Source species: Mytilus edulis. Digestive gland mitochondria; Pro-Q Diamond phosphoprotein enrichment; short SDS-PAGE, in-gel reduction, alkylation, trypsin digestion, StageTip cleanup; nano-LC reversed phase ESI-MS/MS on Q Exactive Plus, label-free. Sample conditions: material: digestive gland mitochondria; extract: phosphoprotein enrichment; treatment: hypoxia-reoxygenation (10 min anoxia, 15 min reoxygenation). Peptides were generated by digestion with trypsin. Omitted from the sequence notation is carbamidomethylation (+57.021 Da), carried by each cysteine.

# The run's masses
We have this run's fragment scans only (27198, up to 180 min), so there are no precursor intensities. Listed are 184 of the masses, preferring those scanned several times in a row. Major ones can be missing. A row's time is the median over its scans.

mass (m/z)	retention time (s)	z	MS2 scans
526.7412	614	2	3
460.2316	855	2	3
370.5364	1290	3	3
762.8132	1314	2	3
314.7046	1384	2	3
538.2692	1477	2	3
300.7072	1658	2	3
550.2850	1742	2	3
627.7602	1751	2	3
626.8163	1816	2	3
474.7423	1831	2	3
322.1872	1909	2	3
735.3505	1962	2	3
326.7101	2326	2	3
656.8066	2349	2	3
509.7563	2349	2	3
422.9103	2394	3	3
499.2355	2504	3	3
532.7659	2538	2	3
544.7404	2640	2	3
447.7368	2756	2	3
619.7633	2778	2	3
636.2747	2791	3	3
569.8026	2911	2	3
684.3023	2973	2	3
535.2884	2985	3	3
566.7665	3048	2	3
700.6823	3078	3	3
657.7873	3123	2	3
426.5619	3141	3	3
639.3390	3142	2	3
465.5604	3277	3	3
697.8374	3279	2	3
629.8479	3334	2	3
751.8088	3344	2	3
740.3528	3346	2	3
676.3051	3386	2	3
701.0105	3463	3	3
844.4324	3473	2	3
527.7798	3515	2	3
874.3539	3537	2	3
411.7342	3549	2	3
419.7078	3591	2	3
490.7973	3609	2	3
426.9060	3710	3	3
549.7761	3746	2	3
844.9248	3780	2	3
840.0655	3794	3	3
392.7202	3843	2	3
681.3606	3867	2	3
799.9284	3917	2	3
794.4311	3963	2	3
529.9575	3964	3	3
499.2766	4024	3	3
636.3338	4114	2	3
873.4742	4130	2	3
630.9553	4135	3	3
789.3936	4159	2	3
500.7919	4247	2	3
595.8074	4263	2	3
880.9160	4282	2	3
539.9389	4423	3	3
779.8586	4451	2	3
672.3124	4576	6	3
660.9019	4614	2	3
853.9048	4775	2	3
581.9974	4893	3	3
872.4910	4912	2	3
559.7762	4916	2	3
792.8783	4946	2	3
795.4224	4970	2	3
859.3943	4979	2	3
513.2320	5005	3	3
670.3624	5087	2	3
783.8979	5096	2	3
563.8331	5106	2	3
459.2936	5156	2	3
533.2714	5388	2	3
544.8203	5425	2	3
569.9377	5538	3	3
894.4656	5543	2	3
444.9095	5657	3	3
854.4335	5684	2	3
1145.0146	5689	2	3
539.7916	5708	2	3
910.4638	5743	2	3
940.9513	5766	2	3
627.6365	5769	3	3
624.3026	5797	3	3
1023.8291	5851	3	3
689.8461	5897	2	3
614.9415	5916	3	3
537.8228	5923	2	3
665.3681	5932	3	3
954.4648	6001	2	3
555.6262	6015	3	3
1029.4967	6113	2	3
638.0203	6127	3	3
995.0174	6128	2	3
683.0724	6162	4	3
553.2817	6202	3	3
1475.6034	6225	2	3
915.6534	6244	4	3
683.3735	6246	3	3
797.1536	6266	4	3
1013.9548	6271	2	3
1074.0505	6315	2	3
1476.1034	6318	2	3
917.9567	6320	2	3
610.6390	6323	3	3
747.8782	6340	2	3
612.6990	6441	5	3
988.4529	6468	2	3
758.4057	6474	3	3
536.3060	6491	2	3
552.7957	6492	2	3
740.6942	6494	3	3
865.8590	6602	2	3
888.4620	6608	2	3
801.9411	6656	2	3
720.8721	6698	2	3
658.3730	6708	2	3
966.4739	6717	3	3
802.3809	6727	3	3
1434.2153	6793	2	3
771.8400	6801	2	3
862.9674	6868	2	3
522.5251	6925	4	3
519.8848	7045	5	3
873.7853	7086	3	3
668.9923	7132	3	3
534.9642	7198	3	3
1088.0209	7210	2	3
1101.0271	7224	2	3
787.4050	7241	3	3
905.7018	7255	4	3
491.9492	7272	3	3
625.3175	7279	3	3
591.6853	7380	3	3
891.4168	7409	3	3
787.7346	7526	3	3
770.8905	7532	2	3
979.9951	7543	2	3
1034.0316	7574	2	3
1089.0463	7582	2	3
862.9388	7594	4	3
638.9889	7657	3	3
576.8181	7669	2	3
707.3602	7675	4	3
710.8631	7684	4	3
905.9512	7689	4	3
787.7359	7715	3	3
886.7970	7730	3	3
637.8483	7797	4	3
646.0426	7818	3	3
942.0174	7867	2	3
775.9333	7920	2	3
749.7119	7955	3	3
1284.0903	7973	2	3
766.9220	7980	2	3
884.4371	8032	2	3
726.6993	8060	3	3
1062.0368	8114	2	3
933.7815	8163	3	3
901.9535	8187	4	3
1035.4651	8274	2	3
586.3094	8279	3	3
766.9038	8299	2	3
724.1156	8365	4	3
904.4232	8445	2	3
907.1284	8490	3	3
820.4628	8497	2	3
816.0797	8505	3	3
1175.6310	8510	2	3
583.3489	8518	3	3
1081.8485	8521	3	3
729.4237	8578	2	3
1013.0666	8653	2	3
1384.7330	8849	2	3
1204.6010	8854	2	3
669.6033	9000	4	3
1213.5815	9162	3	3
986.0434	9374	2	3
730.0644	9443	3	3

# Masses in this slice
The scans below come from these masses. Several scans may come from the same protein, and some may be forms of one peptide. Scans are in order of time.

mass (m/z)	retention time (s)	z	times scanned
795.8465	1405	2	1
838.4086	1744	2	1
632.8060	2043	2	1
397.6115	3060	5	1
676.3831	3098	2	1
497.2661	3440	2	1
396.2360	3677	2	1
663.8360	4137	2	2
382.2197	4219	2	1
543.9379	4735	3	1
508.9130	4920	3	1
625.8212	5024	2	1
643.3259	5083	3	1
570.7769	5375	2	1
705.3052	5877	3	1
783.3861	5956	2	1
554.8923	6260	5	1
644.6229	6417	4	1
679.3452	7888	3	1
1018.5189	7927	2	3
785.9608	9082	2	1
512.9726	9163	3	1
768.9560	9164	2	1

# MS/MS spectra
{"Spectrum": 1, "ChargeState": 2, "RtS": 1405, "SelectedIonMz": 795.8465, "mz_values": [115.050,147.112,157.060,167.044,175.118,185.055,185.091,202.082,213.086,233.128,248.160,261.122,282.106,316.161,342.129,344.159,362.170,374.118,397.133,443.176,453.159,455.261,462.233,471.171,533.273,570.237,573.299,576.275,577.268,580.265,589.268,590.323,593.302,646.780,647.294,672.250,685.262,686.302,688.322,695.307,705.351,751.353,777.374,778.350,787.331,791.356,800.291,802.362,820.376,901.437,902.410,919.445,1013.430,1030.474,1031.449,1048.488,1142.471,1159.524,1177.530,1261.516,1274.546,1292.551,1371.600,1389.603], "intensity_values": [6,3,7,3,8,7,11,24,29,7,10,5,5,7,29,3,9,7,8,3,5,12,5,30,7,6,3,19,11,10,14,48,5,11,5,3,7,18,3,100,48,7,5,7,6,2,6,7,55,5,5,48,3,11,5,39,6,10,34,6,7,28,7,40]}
Potential peptides:
* SNPDEEVDDGRETK: very strong, 99%
Source protein: Adenylate cyclase type 9 (MEDL_18127, A0A8S3RER8)
Annotation:
695.307: y12 2+
820.376: y7
705.351: y6
590.323: y5
919.445: y8
1389.603: y12
1048.488: y9
1177.530: y10
471.171: PDEE internal
342.129: PDE internal
213.086: PD internal
1292.551: y11
202.082: b2
686.302: y12-H2O 2+
589.268: y10 2+
185.091: PD-CO internal
1030.474: y9-H2O
646.780: y11 2+
1159.524: y10-H2O
248.160: y2
580.265: y10-H2O 2+
397.133: b4-NH3
802.362: y7-H2O
685.262: PDEEVD internal
374.118: DEE internal
1371.600: y12-H2O
1274.546: y11-H2O
185.055: b2-NH3
787.331: precursor-NH3 2+
570.237: PDEEV internal
902.410: y8-NH3
901.437: y8-H2O
282.106: b3-NH3
672.250: b6
147.112: y1
573.299: y5-NH3
688.322: y6-NH3

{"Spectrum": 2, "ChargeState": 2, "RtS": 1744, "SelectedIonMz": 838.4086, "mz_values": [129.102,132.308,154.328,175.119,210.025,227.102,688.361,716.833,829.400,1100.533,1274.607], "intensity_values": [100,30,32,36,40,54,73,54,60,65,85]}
Potential peptides:
* KDEEEEVKLNEQGK at M+1: weak, 60%
Source protein: SLC39A14 (MEDL_59489, A0A8S3V1V2), if the peptide is right
Annotation:
129.102: y1-H2O
688.361: y6
1100.533: b9
829.400: precursor-NH3 2+
227.102: b2-NH3

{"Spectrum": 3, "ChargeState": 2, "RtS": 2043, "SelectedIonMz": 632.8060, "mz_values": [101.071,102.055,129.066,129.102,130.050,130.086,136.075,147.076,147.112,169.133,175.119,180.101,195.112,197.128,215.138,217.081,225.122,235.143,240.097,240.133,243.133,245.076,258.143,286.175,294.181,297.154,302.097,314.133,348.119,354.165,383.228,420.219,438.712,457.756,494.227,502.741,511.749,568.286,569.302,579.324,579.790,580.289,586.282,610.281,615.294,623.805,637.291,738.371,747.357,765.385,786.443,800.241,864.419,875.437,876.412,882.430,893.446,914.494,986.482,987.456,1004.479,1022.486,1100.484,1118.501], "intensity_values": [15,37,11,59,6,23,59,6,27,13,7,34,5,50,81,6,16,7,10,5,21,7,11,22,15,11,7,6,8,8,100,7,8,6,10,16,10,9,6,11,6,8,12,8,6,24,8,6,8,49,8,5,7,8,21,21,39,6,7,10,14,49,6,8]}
Potential peptides:
* ELEQGERFEK: strong, 90%
Source protein: adenylate kinase (MEDL_5141, A0A8S3Q6C8)
Annotation:
215.138: a2
129.102: y1-H2O
765.385: y6
1022.486: y8
893.446: y7
102.055: a1
147.112: y1
623.805: precursor-H2O 2+
130.086: y1-NH3
243.133: b2
876.412: y7-NH3
502.741: y8-H2O 2+
225.122: b2-H2O
101.071: immonium Q
1004.479: y8-H2O
579.324: y4
258.143: y2-H2O
511.749: y8 2+
568.286: y9 2+
438.712: y7-NH3 2+
1118.501: b9
875.437: y7-H2O
354.165: b3-H2O
1100.484: b9-H2O

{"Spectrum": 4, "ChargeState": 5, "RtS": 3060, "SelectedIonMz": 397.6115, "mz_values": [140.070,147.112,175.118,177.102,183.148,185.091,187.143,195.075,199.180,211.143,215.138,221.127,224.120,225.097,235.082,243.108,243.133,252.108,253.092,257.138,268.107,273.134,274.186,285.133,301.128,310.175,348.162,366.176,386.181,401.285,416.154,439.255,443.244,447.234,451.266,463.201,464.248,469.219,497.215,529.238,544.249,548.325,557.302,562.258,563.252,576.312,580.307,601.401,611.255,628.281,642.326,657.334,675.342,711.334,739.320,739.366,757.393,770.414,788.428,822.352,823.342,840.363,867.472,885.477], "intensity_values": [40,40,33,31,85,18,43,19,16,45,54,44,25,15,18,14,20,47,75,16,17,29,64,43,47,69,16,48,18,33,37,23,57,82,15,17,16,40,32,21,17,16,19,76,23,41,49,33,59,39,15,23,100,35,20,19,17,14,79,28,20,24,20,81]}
Potential peptides:
* LETFHNQTKPLIDHYK: very strong, 99%
Source protein: adenylate kinase (MEDL_5141, A0A8S3Q6C8)
Annotation:
675.342: y5
447.234: y3
885.477: y7
788.428: y6
562.258: y4
310.175: y2
443.244: y7 2+
215.138: a2
366.176: IDH internal
576.312: PLIDH internal
147.112: y1
416.154: DHY internal
224.120: y3 2+
439.255: PLID internal
657.334: y5-H2O
529.238: IDHY internal
243.133: b2
867.472: y7-H2O
386.181: TFH internal
544.249: y4-H2O
770.414: y6-H2O

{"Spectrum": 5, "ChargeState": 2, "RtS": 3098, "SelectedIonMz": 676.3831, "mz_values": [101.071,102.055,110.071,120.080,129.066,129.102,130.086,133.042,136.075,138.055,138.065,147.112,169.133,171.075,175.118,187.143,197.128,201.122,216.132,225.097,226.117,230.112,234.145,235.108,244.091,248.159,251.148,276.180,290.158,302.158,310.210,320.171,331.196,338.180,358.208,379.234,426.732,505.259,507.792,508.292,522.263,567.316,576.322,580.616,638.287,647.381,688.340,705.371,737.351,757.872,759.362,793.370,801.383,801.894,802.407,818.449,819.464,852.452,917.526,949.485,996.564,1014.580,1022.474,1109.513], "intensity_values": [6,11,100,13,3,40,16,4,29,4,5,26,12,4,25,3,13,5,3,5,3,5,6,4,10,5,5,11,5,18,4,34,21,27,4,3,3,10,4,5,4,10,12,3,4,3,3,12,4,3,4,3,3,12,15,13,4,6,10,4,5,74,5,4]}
Potential peptides:
* LSHPVLSIEQTK: very strong, 99%
Source protein: monoamine oxidase (MEDL_58227, A0A8S3UL00)
Annotation:
110.071: immonium H
1014.580: y9
129.102: y1-H2O
320.171: b3-H2O
338.180: b3
147.112: y1
130.086: y1-NH3
197.128: PV internal
169.133: PV-CO internal
705.371: y6
576.322: y10 2+
102.055: immonium E
917.526: y8
567.316: y10-H2O 2+
505.259: y4
101.071: immonium Q
996.564: y9-H2O
225.097: SH internal
201.122: b2
508.292: y9 2+ 13C
248.159: y2
230.112: QT internal
507.792: y9 2+
310.210: PVL internal
358.208: y3-H2O
647.381: b6

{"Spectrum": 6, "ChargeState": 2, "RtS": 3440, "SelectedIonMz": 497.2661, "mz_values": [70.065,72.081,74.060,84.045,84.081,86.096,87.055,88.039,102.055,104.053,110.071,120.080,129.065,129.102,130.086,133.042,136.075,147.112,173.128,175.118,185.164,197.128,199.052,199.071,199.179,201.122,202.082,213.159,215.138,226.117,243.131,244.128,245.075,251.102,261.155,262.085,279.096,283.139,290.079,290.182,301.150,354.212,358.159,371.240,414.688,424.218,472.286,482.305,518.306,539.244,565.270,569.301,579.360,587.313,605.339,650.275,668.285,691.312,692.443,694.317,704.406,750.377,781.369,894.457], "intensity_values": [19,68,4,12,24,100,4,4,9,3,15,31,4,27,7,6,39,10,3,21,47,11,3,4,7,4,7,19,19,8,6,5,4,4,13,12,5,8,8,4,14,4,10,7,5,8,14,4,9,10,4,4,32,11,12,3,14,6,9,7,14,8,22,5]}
Potential peptides:
* VLIEDYNK: very strong, 99%
Source protein: Adenylate cyclase type 9 (MEDL_18127, A0A8S3RER8)
Annotation:
86.096: immonium L/I
72.081: immonium V
185.164: a2
136.075: immonium Y
129.102: y1-H2O
84.081: immonium K-NH3
781.369: y6
213.159: b2
215.138: IE-CO internal
668.285: y5
261.155: y2
84.045: immonium E-H2O
147.112: y1
358.159: IED internal
539.244: y4
102.055: immonium E
424.218: y3
130.086: y1-NH3
243.131: IE internal
279.096: DY internal
244.128: y2-NH3
894.457: y7
88.039: immonium D
87.055: immonium N
251.102: DY-CO internal
245.075: ED internal
650.275: y5-H2O

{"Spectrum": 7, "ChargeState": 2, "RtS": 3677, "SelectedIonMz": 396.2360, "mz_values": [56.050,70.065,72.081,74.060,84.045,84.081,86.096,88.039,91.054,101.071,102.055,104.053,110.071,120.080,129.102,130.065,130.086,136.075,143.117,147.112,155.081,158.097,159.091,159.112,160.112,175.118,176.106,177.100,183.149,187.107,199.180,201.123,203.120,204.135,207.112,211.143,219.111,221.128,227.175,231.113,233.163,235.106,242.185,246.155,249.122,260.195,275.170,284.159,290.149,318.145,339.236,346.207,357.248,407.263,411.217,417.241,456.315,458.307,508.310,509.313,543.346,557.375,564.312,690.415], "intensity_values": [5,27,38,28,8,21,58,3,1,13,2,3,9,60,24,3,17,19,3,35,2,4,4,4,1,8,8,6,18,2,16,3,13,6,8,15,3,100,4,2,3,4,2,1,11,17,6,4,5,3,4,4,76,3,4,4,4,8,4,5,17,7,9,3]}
Potential peptides:
* TFSVPLK: very strong, 99%
Source protein: monoamine oxidase (MEDL_58227, A0A8S3UL00)
Annotation:
221.128: a2
357.248: y3
120.080: immonium F
86.096: immonium L/I
72.081: immonium V
147.112: y1
74.060: a1
70.065: immonium P
129.102: y1-H2O
84.081: immonium K-NH3
183.149: PL-CO internal
130.086: y1-NH3
260.195: y2
543.346: y5
211.143: PL internal
249.122: b2
207.112: FS-CO internal
339.236: y3-H2O
456.315: y4
235.106: FS internal
159.112: SV-CO internal
284.159: SVP internal
690.415: y6
318.145: b3-H2O
187.107: SV internal
242.185: y2-H2O
231.113: b2-H2O

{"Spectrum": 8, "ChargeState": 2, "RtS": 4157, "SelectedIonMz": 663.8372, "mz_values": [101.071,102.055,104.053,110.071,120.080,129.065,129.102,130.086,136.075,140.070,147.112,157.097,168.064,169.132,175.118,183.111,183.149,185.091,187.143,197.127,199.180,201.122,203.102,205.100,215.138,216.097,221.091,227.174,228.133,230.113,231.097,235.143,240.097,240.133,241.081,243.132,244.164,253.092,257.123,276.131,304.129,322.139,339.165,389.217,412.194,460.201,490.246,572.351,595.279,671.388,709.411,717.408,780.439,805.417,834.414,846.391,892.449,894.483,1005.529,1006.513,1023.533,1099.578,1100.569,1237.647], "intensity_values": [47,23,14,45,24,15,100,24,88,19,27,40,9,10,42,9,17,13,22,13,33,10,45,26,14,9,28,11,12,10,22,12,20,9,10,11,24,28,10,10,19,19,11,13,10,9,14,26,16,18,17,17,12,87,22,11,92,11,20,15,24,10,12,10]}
Potential peptides:
* YGTISPLYQER: very strong, 99%
Source protein: alpha-L-fucosidase (MEDL_12403, A0A8S3QSM7)
Annotation:
892.449: y7
136.075: immonium Y
805.417: y6
101.071: immonium Q
175.118: y1
221.091: b2
102.055: immonium E
1005.529: y8
304.129: b3-H2O
322.139: b3
595.279: y4

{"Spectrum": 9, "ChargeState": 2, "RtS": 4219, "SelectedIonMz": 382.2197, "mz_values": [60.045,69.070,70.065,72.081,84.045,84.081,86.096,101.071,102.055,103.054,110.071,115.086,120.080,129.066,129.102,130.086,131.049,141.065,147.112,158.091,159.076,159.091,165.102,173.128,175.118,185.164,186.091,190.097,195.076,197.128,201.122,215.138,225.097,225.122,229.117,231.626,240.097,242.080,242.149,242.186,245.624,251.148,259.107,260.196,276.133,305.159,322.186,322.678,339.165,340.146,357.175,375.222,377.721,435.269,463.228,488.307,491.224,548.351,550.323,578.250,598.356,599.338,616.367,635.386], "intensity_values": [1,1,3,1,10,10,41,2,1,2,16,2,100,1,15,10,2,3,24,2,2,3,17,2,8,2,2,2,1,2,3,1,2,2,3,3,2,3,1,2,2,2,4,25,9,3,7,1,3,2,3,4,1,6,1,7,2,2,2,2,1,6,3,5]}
Potential peptides:
* AGFDILK: strong, 85%
Source protein: SLC39A14 (MEDL_59489, A0A8S3V1V2)
Annotation:
120.080: immonium F
86.096: immonium L/I
260.196: y2
147.112: y1
129.102: y1-H2O
84.081: immonium K-NH3
130.086: y1-NH3
276.133: b3
488.307: y4
201.122: DI-CO internal
229.117: DI internal
242.186: y2-H2O
101.071: a2
129.066: b2

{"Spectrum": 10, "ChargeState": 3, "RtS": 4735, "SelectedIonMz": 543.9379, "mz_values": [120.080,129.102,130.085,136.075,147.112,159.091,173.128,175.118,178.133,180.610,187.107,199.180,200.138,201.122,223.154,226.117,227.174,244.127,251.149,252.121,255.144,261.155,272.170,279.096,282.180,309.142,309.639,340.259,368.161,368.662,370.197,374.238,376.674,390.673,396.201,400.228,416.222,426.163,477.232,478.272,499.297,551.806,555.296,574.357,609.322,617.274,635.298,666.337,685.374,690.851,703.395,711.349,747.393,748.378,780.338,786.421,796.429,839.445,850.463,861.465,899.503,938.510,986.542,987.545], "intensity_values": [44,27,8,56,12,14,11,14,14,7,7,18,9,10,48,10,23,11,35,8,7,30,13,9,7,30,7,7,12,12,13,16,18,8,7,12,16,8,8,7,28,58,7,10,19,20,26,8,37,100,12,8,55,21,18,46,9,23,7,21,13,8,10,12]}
Potential peptides:
* HIHDNYFESLINK: very strong, 99%
Source protein: SLC39A14 (MEDL_59489, A0A8S3V1V2)
Annotation:
136.075: immonium Y
223.154: a2
120.080: immonium F
251.149: b2
261.155: y2
309.142: b5 2+
129.102: y1-H2O
617.274: b5
780.338: b6
374.238: y3
370.197: b3-H2O
147.112: y1
703.395: y6
244.127: y2-NH3
574.357: y5
252.121: b4 2+
390.673: b6 2+
477.232: FESL internal
130.085: y1-NH3
850.463: y7

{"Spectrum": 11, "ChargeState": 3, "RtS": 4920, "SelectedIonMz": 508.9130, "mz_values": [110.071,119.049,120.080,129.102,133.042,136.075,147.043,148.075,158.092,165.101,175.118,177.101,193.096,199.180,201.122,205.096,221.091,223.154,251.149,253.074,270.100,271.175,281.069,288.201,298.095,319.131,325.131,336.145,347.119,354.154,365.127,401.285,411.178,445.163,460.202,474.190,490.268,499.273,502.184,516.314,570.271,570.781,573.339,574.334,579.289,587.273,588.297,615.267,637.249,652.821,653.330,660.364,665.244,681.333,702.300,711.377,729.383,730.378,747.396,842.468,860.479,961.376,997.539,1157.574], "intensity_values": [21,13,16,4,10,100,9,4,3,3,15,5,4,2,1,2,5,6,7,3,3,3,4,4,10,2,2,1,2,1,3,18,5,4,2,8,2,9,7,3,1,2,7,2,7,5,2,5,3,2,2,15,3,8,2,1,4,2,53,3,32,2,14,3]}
Potential peptides:
* YGFCHLSSGDLLR: very strong, 99%
Source protein: adenylate kinase (MEDL_5141, A0A8S3Q6C8)
Annotation:
136.075: immonium Y
747.396: y7
860.479: y8
110.071: immonium H
401.285: y3
120.080: immonium F
660.364: y6
175.118: y1
997.539: y9
298.095: CH internal
133.042: immonium C(cam)
499.273: y9 2+
681.333: y12 2+
502.184: GFCH internal
251.149: HL internal
579.289: y10 2+
223.154: HL-CO internal
411.178: CHL internal
221.091: b2
177.101: GF-CO internal
193.096: a2
288.201: y2
445.163: FCH internal
729.383: y7-H2O
270.100: CH-CO internal
271.175: y2-NH3
516.314: y4
665.244: b5
158.092: y1-NH3
842.468: y8-H2O
365.127: GFC internal
1157.574: y10
637.249: a5
490.268: y9-H2O 2+
347.119: SSGD internal
205.096: GF internal
652.821: y11 2+
201.122: LS internal

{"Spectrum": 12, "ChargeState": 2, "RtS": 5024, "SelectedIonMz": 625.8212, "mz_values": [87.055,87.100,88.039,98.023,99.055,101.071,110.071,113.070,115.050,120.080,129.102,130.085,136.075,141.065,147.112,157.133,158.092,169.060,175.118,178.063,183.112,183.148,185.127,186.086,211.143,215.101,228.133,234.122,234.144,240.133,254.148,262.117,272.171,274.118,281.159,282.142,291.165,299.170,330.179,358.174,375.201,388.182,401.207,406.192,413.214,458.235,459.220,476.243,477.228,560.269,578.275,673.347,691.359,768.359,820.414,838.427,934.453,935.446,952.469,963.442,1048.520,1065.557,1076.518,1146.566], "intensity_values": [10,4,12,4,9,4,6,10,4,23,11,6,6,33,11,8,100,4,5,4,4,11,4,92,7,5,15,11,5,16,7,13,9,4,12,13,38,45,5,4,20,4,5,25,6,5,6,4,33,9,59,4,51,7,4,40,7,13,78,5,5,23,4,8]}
Potential peptides: not identified

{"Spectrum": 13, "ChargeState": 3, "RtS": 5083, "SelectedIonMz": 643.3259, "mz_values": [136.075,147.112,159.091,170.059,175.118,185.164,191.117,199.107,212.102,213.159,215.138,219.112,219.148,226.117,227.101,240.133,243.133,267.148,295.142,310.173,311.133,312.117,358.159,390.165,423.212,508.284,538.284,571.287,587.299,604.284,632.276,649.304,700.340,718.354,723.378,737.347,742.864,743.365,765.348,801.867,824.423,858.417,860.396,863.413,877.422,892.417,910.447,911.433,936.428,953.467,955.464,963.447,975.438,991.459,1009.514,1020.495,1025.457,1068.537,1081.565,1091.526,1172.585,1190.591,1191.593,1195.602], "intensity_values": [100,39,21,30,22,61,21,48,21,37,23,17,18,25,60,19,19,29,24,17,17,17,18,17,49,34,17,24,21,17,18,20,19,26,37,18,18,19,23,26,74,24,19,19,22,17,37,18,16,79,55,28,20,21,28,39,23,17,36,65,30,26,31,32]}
Against scan 6, the neutral mass is about 934.44 Da heavier. The peaks in common include scan 6's b2. Shifted by that mass: that scan's y1 to 1081.565 (y9 here), y2 to 1195.602 (y10 here).
Potential peptides:
* VLIEDYNKETSQFSVR: strong, 90%
Source protein: Adenylate cyclase type 9 (MEDL_18127, A0A8S3RER8)
Annotation:
136.075: immonium Y
953.467: y8
824.423: y7
185.164: a2
213.159: b2
723.378: y6
1081.565: y9
508.284: y4
1195.602: y10
801.867: y13 2+
858.417: y14 2+
877.422: b15 2+
175.118: y1
737.347: y12 2+
358.159: IED internal
936.428: y8-NH3

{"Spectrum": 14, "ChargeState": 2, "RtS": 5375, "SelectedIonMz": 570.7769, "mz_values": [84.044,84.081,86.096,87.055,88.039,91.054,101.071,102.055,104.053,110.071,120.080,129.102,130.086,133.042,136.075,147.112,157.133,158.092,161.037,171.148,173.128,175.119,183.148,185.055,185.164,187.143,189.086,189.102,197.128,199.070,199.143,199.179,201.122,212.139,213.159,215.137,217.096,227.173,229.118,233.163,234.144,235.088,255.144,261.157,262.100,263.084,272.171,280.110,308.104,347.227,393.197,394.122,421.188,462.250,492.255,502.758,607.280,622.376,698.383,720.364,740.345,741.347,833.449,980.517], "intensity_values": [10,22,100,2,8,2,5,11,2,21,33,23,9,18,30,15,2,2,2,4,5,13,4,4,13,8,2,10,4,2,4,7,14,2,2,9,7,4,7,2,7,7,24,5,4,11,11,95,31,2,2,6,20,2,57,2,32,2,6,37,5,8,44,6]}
Potential peptides:
* CFLIDGYPR: very strong, 99%
Source protein: adenylate kinase (MEDL_5141, A0A8S3Q6C8)
Annotation:
86.096: immonium L/I
280.110: a2
492.255: y4
833.449: y7
720.364: y6
120.080: immonium F
607.280: y5
308.104: b2
136.075: immonium Y
255.144: y2-NH3
421.188: b3
133.042: a1
201.122: ID-CO internal
175.119: y1
272.171: y2
88.039: immonium D
229.118: ID internal
199.179: LI-CO internal
980.517: y8
261.157: FL internal
227.173: LI internal
233.163: FL-CO internal
158.092: y1-NH3
393.197: a3

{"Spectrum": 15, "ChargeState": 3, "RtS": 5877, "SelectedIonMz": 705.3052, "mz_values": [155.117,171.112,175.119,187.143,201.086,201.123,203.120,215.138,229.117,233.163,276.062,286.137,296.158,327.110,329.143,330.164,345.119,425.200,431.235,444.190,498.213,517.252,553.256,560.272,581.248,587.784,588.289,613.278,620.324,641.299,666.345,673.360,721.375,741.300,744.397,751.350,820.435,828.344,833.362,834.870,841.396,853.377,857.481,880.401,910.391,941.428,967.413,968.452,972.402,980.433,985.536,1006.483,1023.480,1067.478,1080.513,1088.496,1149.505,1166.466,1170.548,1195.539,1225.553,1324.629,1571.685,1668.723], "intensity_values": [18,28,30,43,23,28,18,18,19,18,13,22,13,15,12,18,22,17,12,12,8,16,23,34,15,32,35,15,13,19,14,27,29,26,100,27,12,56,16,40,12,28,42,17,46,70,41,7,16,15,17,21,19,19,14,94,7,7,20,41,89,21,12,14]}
Potential peptides:
* VADCPSCVHFLSGWYCR: very strong, 99%
Source protein: Adenylate cyclase type 9 (MEDL_18127, A0A8S3RER8)
Annotation:
1088.496: y8
1225.553: y9
941.428: y7
828.344: y6
834.870: y13 2+
175.119: y1
171.112: b2
345.119: CPS internal
286.137: b3
1324.629: y10
972.402: y15 2+
327.110: CPS-H2O internal
613.278: y9 2+
581.248: PSCVH internal
1668.723: y13
1571.685: y12
444.190: PSCV internal
498.213: y3

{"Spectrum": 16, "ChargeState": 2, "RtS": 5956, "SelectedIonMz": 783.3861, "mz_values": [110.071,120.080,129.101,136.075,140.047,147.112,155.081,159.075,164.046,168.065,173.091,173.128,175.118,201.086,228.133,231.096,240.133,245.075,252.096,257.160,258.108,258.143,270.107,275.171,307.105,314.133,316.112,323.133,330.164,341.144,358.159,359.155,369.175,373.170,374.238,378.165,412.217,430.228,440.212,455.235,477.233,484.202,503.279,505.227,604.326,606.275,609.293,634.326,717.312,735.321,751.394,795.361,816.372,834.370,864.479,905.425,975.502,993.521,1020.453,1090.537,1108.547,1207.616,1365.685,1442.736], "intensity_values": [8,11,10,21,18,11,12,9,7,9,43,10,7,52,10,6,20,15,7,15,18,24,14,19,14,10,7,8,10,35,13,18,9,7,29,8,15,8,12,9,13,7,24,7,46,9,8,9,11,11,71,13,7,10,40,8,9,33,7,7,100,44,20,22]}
Potential peptides:
* AEGTVDEIFTEVQK: very strong, 99%
Source protein: adenylate kinase (MEDL_5141, A0A8S3Q6C8)
Annotation:
1108.547: y9
751.394: y6
201.086: b2
604.326: y5
1207.616: y10
173.091: a2
864.479: y7
341.144: b4-H2O
993.521: y8
374.238: y3
258.143: y2-NH3
503.279: y4
1365.685: y12
275.171: y2
258.108: b3
359.155: b4
245.075: DE internal
257.160: y2-H2O
358.159: DEI internal
477.233: FTEV internal
440.212: b5-H2O
120.080: immonium F
147.112: y1
228.133: VQ internal
330.164: TEV internal
129.101: y1-H2O
159.075: GT internal
975.502: y8-H2O
378.165: FTE internal
1090.537: y9-H2O
505.227: DEIF internal
373.170: GTVD internal
231.096: TE internal

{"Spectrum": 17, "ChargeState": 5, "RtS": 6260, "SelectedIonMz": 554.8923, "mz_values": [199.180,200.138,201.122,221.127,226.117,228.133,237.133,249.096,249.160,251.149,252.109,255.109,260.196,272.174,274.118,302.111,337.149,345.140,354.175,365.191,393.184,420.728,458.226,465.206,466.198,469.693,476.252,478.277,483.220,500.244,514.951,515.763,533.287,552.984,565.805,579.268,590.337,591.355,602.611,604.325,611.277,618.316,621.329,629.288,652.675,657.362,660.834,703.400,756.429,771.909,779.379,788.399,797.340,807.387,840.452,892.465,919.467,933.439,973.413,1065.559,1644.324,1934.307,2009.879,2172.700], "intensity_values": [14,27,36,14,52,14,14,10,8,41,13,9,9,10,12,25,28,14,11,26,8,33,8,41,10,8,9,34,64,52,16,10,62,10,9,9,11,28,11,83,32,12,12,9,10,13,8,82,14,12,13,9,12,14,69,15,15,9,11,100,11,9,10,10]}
Potential peptides:
* ENKEQADWLLHNIIPQHVSEQLK at M+1: strong, 90%
Source protein: Adenylate cyclase type 9 (MEDL_18127, A0A8S3RER8)
Annotation:
1065.559: y9
604.325: y5
703.400: y6
840.452: y7
483.220: b4-H2O
533.287: y9 2+
226.117: PQ internal
500.244: NKEQ internal
251.149: LH internal
478.277: LLHN internal
420.728: y7 2+
611.277: b5-H2O
200.138: NI-CO internal
365.191: LHN internal
302.111: DW internal
514.951: y13 3+
892.465: b15-H2O 2+
228.133: NI internal
237.133: HV internal
345.140: SEQ internal
252.109: HN internal
274.118: DW-CO internal
771.909: y13 2+
797.340: b7-H2O
590.337: y15 3+
354.175: b3-H2O
260.196: y2
476.252: y8-NH3 2+
629.288: b5

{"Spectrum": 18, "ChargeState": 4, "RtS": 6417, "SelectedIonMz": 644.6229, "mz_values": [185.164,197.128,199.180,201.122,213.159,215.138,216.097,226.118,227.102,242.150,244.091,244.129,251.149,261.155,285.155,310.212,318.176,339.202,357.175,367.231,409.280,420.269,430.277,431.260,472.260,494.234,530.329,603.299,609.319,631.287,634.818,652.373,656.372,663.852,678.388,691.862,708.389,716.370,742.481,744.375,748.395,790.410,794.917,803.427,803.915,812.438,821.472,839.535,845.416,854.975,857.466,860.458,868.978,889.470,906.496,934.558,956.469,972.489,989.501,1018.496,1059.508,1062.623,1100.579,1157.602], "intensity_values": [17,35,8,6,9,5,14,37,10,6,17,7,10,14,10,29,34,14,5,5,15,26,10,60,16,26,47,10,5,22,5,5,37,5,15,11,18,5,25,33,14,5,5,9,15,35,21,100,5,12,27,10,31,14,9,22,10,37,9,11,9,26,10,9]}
Potential peptides:
* NELHHLLDKPQLQGIPVLVLGNK: very strong, 99%
Source protein: ARL8 (MEDL_24368, A0A8S3RLN9)
Annotation:
839.535: y8
431.260: y4
530.329: y5
226.118: PQ internal
972.489: b8
197.128: PV internal
812.438: b14 2+
318.176: y3
744.375: b6
868.978: b15 2+
310.212: IPV internal
857.466: b7
494.234: b4
420.269: y8 2+
742.481: y7
631.287: b5
244.091: b2
185.164: VL-CO internal
409.280: PVLV internal
803.915: b14-NH3 2+
339.202: PQL internal
216.097: a2
261.155: y2
860.458: b15-NH3 2+
603.299: a5
251.149: LH internal
1100.579: b9
285.155: LGN internal
213.159: VL internal
803.427: b14-H2O 2+
244.129: y2-NH3
242.150: QL internal
357.175: b3
367.231: GIPV internal

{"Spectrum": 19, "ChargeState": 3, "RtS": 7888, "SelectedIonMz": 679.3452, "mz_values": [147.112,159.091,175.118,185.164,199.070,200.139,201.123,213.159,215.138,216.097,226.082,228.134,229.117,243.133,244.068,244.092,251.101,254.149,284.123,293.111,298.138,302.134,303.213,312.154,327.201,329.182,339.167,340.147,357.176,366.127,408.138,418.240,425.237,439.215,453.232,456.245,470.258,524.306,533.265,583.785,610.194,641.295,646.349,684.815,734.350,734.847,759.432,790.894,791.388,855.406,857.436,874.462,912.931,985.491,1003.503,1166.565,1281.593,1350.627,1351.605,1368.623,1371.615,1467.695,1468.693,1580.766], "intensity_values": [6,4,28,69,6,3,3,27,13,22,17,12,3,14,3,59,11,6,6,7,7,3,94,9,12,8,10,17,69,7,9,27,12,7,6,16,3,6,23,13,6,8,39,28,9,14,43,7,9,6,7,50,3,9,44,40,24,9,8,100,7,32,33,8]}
Potential peptides:
* VLNELVSDYEDLLDDKR: very strong, 99%
Source protein: Adenylate cyclase type 9 (MEDL_18127, A0A8S3RER8)
Annotation:
1368.623: y11
303.213: y2
357.176: LNE internal
185.164: a2
244.092: NE internal
874.462: y7
1003.503: y8
759.432: y6
1166.565: y9
646.349: y5
1468.693: y12 13C
1467.695: y12
175.118: y1
684.815: y11 2+
213.159: b2
418.240: y3
1281.593: y10
533.265: y4
216.097: NE-CO internal
226.082: NE-H2O internal
456.245: b4
734.847: y12 2+ 13C
243.133: EL internal
215.138: EL-CO internal
583.785: y9 2+
327.201: b3
228.134: LN internal
339.167: LNE-H2O internal
408.138: DYE internal
985.491: y8-H2O
734.350: y12 2+
1351.605: y11-NH3
641.295: y10 2+
1580.766: y13
293.111: YE internal
790.894: y13 2+
857.436: y7-NH3
366.127: SDY internal
439.215: b4-NH3
284.123: VSD-H2O internal
855.406: y14 2+
201.123: DL-CO internal
470.258: LNEL internal
229.117: DL internal
200.139: LN-CO internal
302.134: VSD internal

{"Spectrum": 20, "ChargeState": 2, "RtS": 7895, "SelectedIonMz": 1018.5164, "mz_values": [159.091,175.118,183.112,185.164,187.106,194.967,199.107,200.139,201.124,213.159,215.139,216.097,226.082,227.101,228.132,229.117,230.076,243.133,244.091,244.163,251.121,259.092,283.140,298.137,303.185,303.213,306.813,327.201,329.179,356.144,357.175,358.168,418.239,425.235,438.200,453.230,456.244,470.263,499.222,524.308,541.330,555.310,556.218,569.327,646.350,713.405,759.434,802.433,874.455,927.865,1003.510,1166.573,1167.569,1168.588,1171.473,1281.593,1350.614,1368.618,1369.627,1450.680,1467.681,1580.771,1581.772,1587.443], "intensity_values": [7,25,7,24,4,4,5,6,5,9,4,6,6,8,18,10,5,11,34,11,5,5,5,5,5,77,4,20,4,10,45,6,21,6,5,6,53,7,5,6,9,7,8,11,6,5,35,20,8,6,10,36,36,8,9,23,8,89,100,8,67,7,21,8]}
The same neutral mass as scan 19, in a different charge state and at about the same time. Shared peaks include scan 19's y6, y7, y8, y9, y10, y11, y12 and y13.
Potential peptides:
* VLNELVSDYEDLLDDKR: very strong, 99%
Source protein: Adenylate cyclase type 9 (MEDL_18127, A0A8S3RER8)
Annotation:
1369.627: y11 13C
1368.618: y11
303.213: y2
1467.681: y12
456.244: b4
357.175: LNE internal
1166.573: y9
1167.569: y9 13C
759.434: y6
244.091: NE internal
175.118: y1
185.164: a2
1281.593: y10
418.239: y3
327.201: b3
228.132: LN internal
243.133: EL internal
569.327: b5
1003.510: y8
229.117: DL internal
541.330: a5
213.159: b2
874.455: y7
1350.614: y11-H2O
1580.771: y13
470.263: LNEL internal
216.097: NE-CO internal
646.350: y5
200.139: LN-CO internal
226.082: NE-H2O internal
201.124: DL-CO internal
215.139: EL-CO internal
187.106: VS internal

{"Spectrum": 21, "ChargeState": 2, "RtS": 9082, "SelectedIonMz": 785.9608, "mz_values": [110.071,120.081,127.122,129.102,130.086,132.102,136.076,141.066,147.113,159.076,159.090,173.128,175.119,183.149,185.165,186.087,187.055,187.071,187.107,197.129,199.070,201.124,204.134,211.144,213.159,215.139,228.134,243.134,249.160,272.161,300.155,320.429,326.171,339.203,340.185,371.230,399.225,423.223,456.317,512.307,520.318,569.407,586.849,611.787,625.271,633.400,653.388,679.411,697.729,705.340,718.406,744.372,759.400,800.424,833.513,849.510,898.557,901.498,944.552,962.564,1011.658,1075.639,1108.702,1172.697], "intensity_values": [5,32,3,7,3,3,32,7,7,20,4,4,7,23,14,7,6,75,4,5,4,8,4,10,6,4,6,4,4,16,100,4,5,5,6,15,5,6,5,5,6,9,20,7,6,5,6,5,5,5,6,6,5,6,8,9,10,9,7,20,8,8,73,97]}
Potential peptides:
* GELVPLETVLM(ox)LLK: very strong, 99%
Source protein: adenylate kinase (MEDL_5141, A0A8S3Q6C8)
Annotation:
300.155: b3
1172.697: y10
187.071: b2
1108.702: y10-CH4SO
183.149: PL-CO internal
159.076: a2
586.849: y10 2+
962.564: y8
272.161: a3
371.230: a4
185.165: LV-CO internal
211.144: PL internal
898.557: y8-CH4SO
833.513: y7
201.124: TV internal
1075.639: y9
944.552: y8-H2O
147.113: y1
129.102: y1-H2O
213.159: LV internal
520.318: y4
340.185: PLE internal
653.388: PLETVL internal
633.400: y5
399.225: b4
197.129: VP internal
456.317: y4-CH4SO
215.139: EL-CO internal
173.128: TV-CO internal
243.134: EL internal
130.086: y1-NH3

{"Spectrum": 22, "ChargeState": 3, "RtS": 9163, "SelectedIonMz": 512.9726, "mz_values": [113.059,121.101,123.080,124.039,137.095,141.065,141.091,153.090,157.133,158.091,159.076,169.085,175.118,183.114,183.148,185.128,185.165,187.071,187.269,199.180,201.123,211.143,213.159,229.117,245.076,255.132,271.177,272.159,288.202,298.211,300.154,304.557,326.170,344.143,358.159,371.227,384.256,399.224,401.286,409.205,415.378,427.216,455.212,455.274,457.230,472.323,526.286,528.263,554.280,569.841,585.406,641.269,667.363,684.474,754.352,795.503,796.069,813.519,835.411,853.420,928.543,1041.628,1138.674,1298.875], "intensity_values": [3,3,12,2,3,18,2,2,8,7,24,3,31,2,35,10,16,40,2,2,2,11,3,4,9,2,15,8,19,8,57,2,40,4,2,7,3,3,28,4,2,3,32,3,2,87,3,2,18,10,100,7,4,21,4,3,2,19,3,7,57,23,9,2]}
Potential peptides:
* GELVPLDEVLALLR: very strong, 99%
Source protein: adenylate kinase (MEDL_5141, A0A8S3Q6C8)
Annotation:
585.406: y5
472.323: y4
300.154: b3
928.543: y8
187.071: b2
326.170: PLD internal
183.148: PL-CO internal
455.212: PLDE internal
175.118: y1
401.286: y3
159.076: a2
1041.628: y9
684.474: y6
813.519: y7
288.202: y2
554.280: PLDEV internal
185.165: LV-CO internal
271.177: y2-NH3
211.143: PL internal
185.128: LA internal
569.841: y10 2+
1138.674: y10
245.076: DE internal
157.133: LA-CO internal
298.211: LAL internal
272.159: a3
853.420: b8
158.091: y1-NH3
371.227: a4
344.143: DEV internal
229.117: LD internal
667.363: PLDEVL internal
795.503: y7-H2O
399.224: b4
384.256: y3-NH3
213.159: LV internal
835.411: b8-H2O
358.159: LDE internal
457.230: LDEV internal
201.123: LD-CO internal

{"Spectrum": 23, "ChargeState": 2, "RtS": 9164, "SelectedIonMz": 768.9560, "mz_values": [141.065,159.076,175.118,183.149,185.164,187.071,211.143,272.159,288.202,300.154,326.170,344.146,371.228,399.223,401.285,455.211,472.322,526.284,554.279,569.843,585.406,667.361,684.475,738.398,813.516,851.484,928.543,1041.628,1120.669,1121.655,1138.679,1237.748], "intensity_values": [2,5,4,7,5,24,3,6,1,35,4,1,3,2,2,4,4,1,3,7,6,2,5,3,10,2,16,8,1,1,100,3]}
Same neutral mass as scan 22, in a different charge state and at about the same time. Shared peaks include that scan's y4, y5, y6, y7, y8, y9, y10 and y10 2+.
Potential peptides:
* GELVPLDEVLALLR: very strong, 99%
Source protein: adenylate kinase (MEDL_5141, A0A8S3Q6C8)
Annotation:
1138.679: y10
300.154: b3
187.071: b2
928.543: y8
813.516: y7
1041.628: y9
183.149: PL-CO internal
569.843: y10 2+
272.159: a3
585.406: y5
684.475: y6
159.076: a2
455.211: PLDE internal
326.170: PLD internal
175.118: y1
472.322: y4
1237.748: y11
554.279: PLDEV internal
371.228: a4
211.143: PL internal
399.223: b4
667.361: PLDEVL internal
401.285: y3
1121.655: y10-NH3
288.202: y2
344.146: DEV internal
1120.669: y10-H2O

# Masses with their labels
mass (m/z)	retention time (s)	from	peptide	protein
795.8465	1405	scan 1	SNPDEEVDDGRETK	Adenylate cyclase type 9 (A0A8S3RER8)
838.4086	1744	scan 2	KDEEEEVKLNEQGK at M+1 (uncertain)	SLC39A14 (A0A8S3V1V2), if the peptide is right
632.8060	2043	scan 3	ELEQGERFEK	adenylate kinase (A0A8S3Q6C8)
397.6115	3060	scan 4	LETFHNQTKPLIDHYK	adenylate kinase (A0A8S3Q6C8)
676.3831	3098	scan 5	LSHPVLSIEQTK	monoamine oxidase (A0A8S3UL00)
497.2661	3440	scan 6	VLIEDYNK	Adenylate cyclase type 9 (A0A8S3RER8)
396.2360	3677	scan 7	TFSVPLK	monoamine oxidase (A0A8S3UL00)
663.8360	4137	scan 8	YGTISPLYQER	alpha-L-fucosidase (A0A8S3QSM7)
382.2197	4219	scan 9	AGFDILK	SLC39A14 (A0A8S3V1V2)
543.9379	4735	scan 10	HIHDNYFESLINK	SLC39A14 (A0A8S3V1V2)
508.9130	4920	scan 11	YGFCHLSSGDLLR	adenylate kinase (A0A8S3Q6C8)
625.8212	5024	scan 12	unknown	-
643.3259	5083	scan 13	VLIEDYNKETSQFSVR	Adenylate cyclase type 9 (A0A8S3RER8)
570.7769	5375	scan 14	CFLIDGYPR	adenylate kinase (A0A8S3Q6C8)
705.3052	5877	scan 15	VADCPSCVHFLSGWYCR	Adenylate cyclase type 9 (A0A8S3RER8)
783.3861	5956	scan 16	AEGTVDEIFTEVQK	adenylate kinase (A0A8S3Q6C8)
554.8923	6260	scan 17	ENKEQADWLLHNIIPQHVSEQLK at M+1	Adenylate cyclase type 9 (A0A8S3RER8)
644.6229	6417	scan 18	NELHHLLDKPQLQGIPVLVLGNK	ARL8 (A0A8S3RLN9)
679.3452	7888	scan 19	VLNELVSDYEDLLDDKR	Adenylate cyclase type 9 (A0A8S3RER8)
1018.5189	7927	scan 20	VLNELVSDYEDLLDDKR	Adenylate cyclase type 9 (A0A8S3RER8)
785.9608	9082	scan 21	GELVPLETVLM(ox)LLK	adenylate kinase (A0A8S3Q6C8)
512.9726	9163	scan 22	GELVPLDEVLALLR	adenylate kinase (A0A8S3Q6C8)
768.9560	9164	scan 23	GELVPLDEVLALLR	adenylate kinase (A0A8S3Q6C8)

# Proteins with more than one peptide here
- Scans 1, 6, 13, 15, 17, 19 and 20: 6 peptides of Adenylate cyclase type 9 (MEDL_18127, A0A8S3RER8). These scans cover residues 284-297, 485-500, 752-768, 931-953 and 965-981 of its 1132 residues.
- Scans 3, 4, 11, 14, 16, 21, 22 and 23: 7 peptides of adenylate kinase (MEDL_5141, A0A8S3Q6C8). These scans cover residues 107-120, 290-302, 322-335, 348-366, 409-424 and 432-445 of its 452 residues.
- Scans 5 and 7: 2 peptides of monoamine oxidase (MEDL_58227, A0A8S3UL00). These scans cover residues 176-182 and 336-347 of its 613 residues.
- Scans 9 and 10: 2 peptides of SLC39A14 (MEDL_59489, A0A8S3V1V2). These scans cover residues 272-278 and 328-340 of its 743 residues. Scan 2 may belong here too.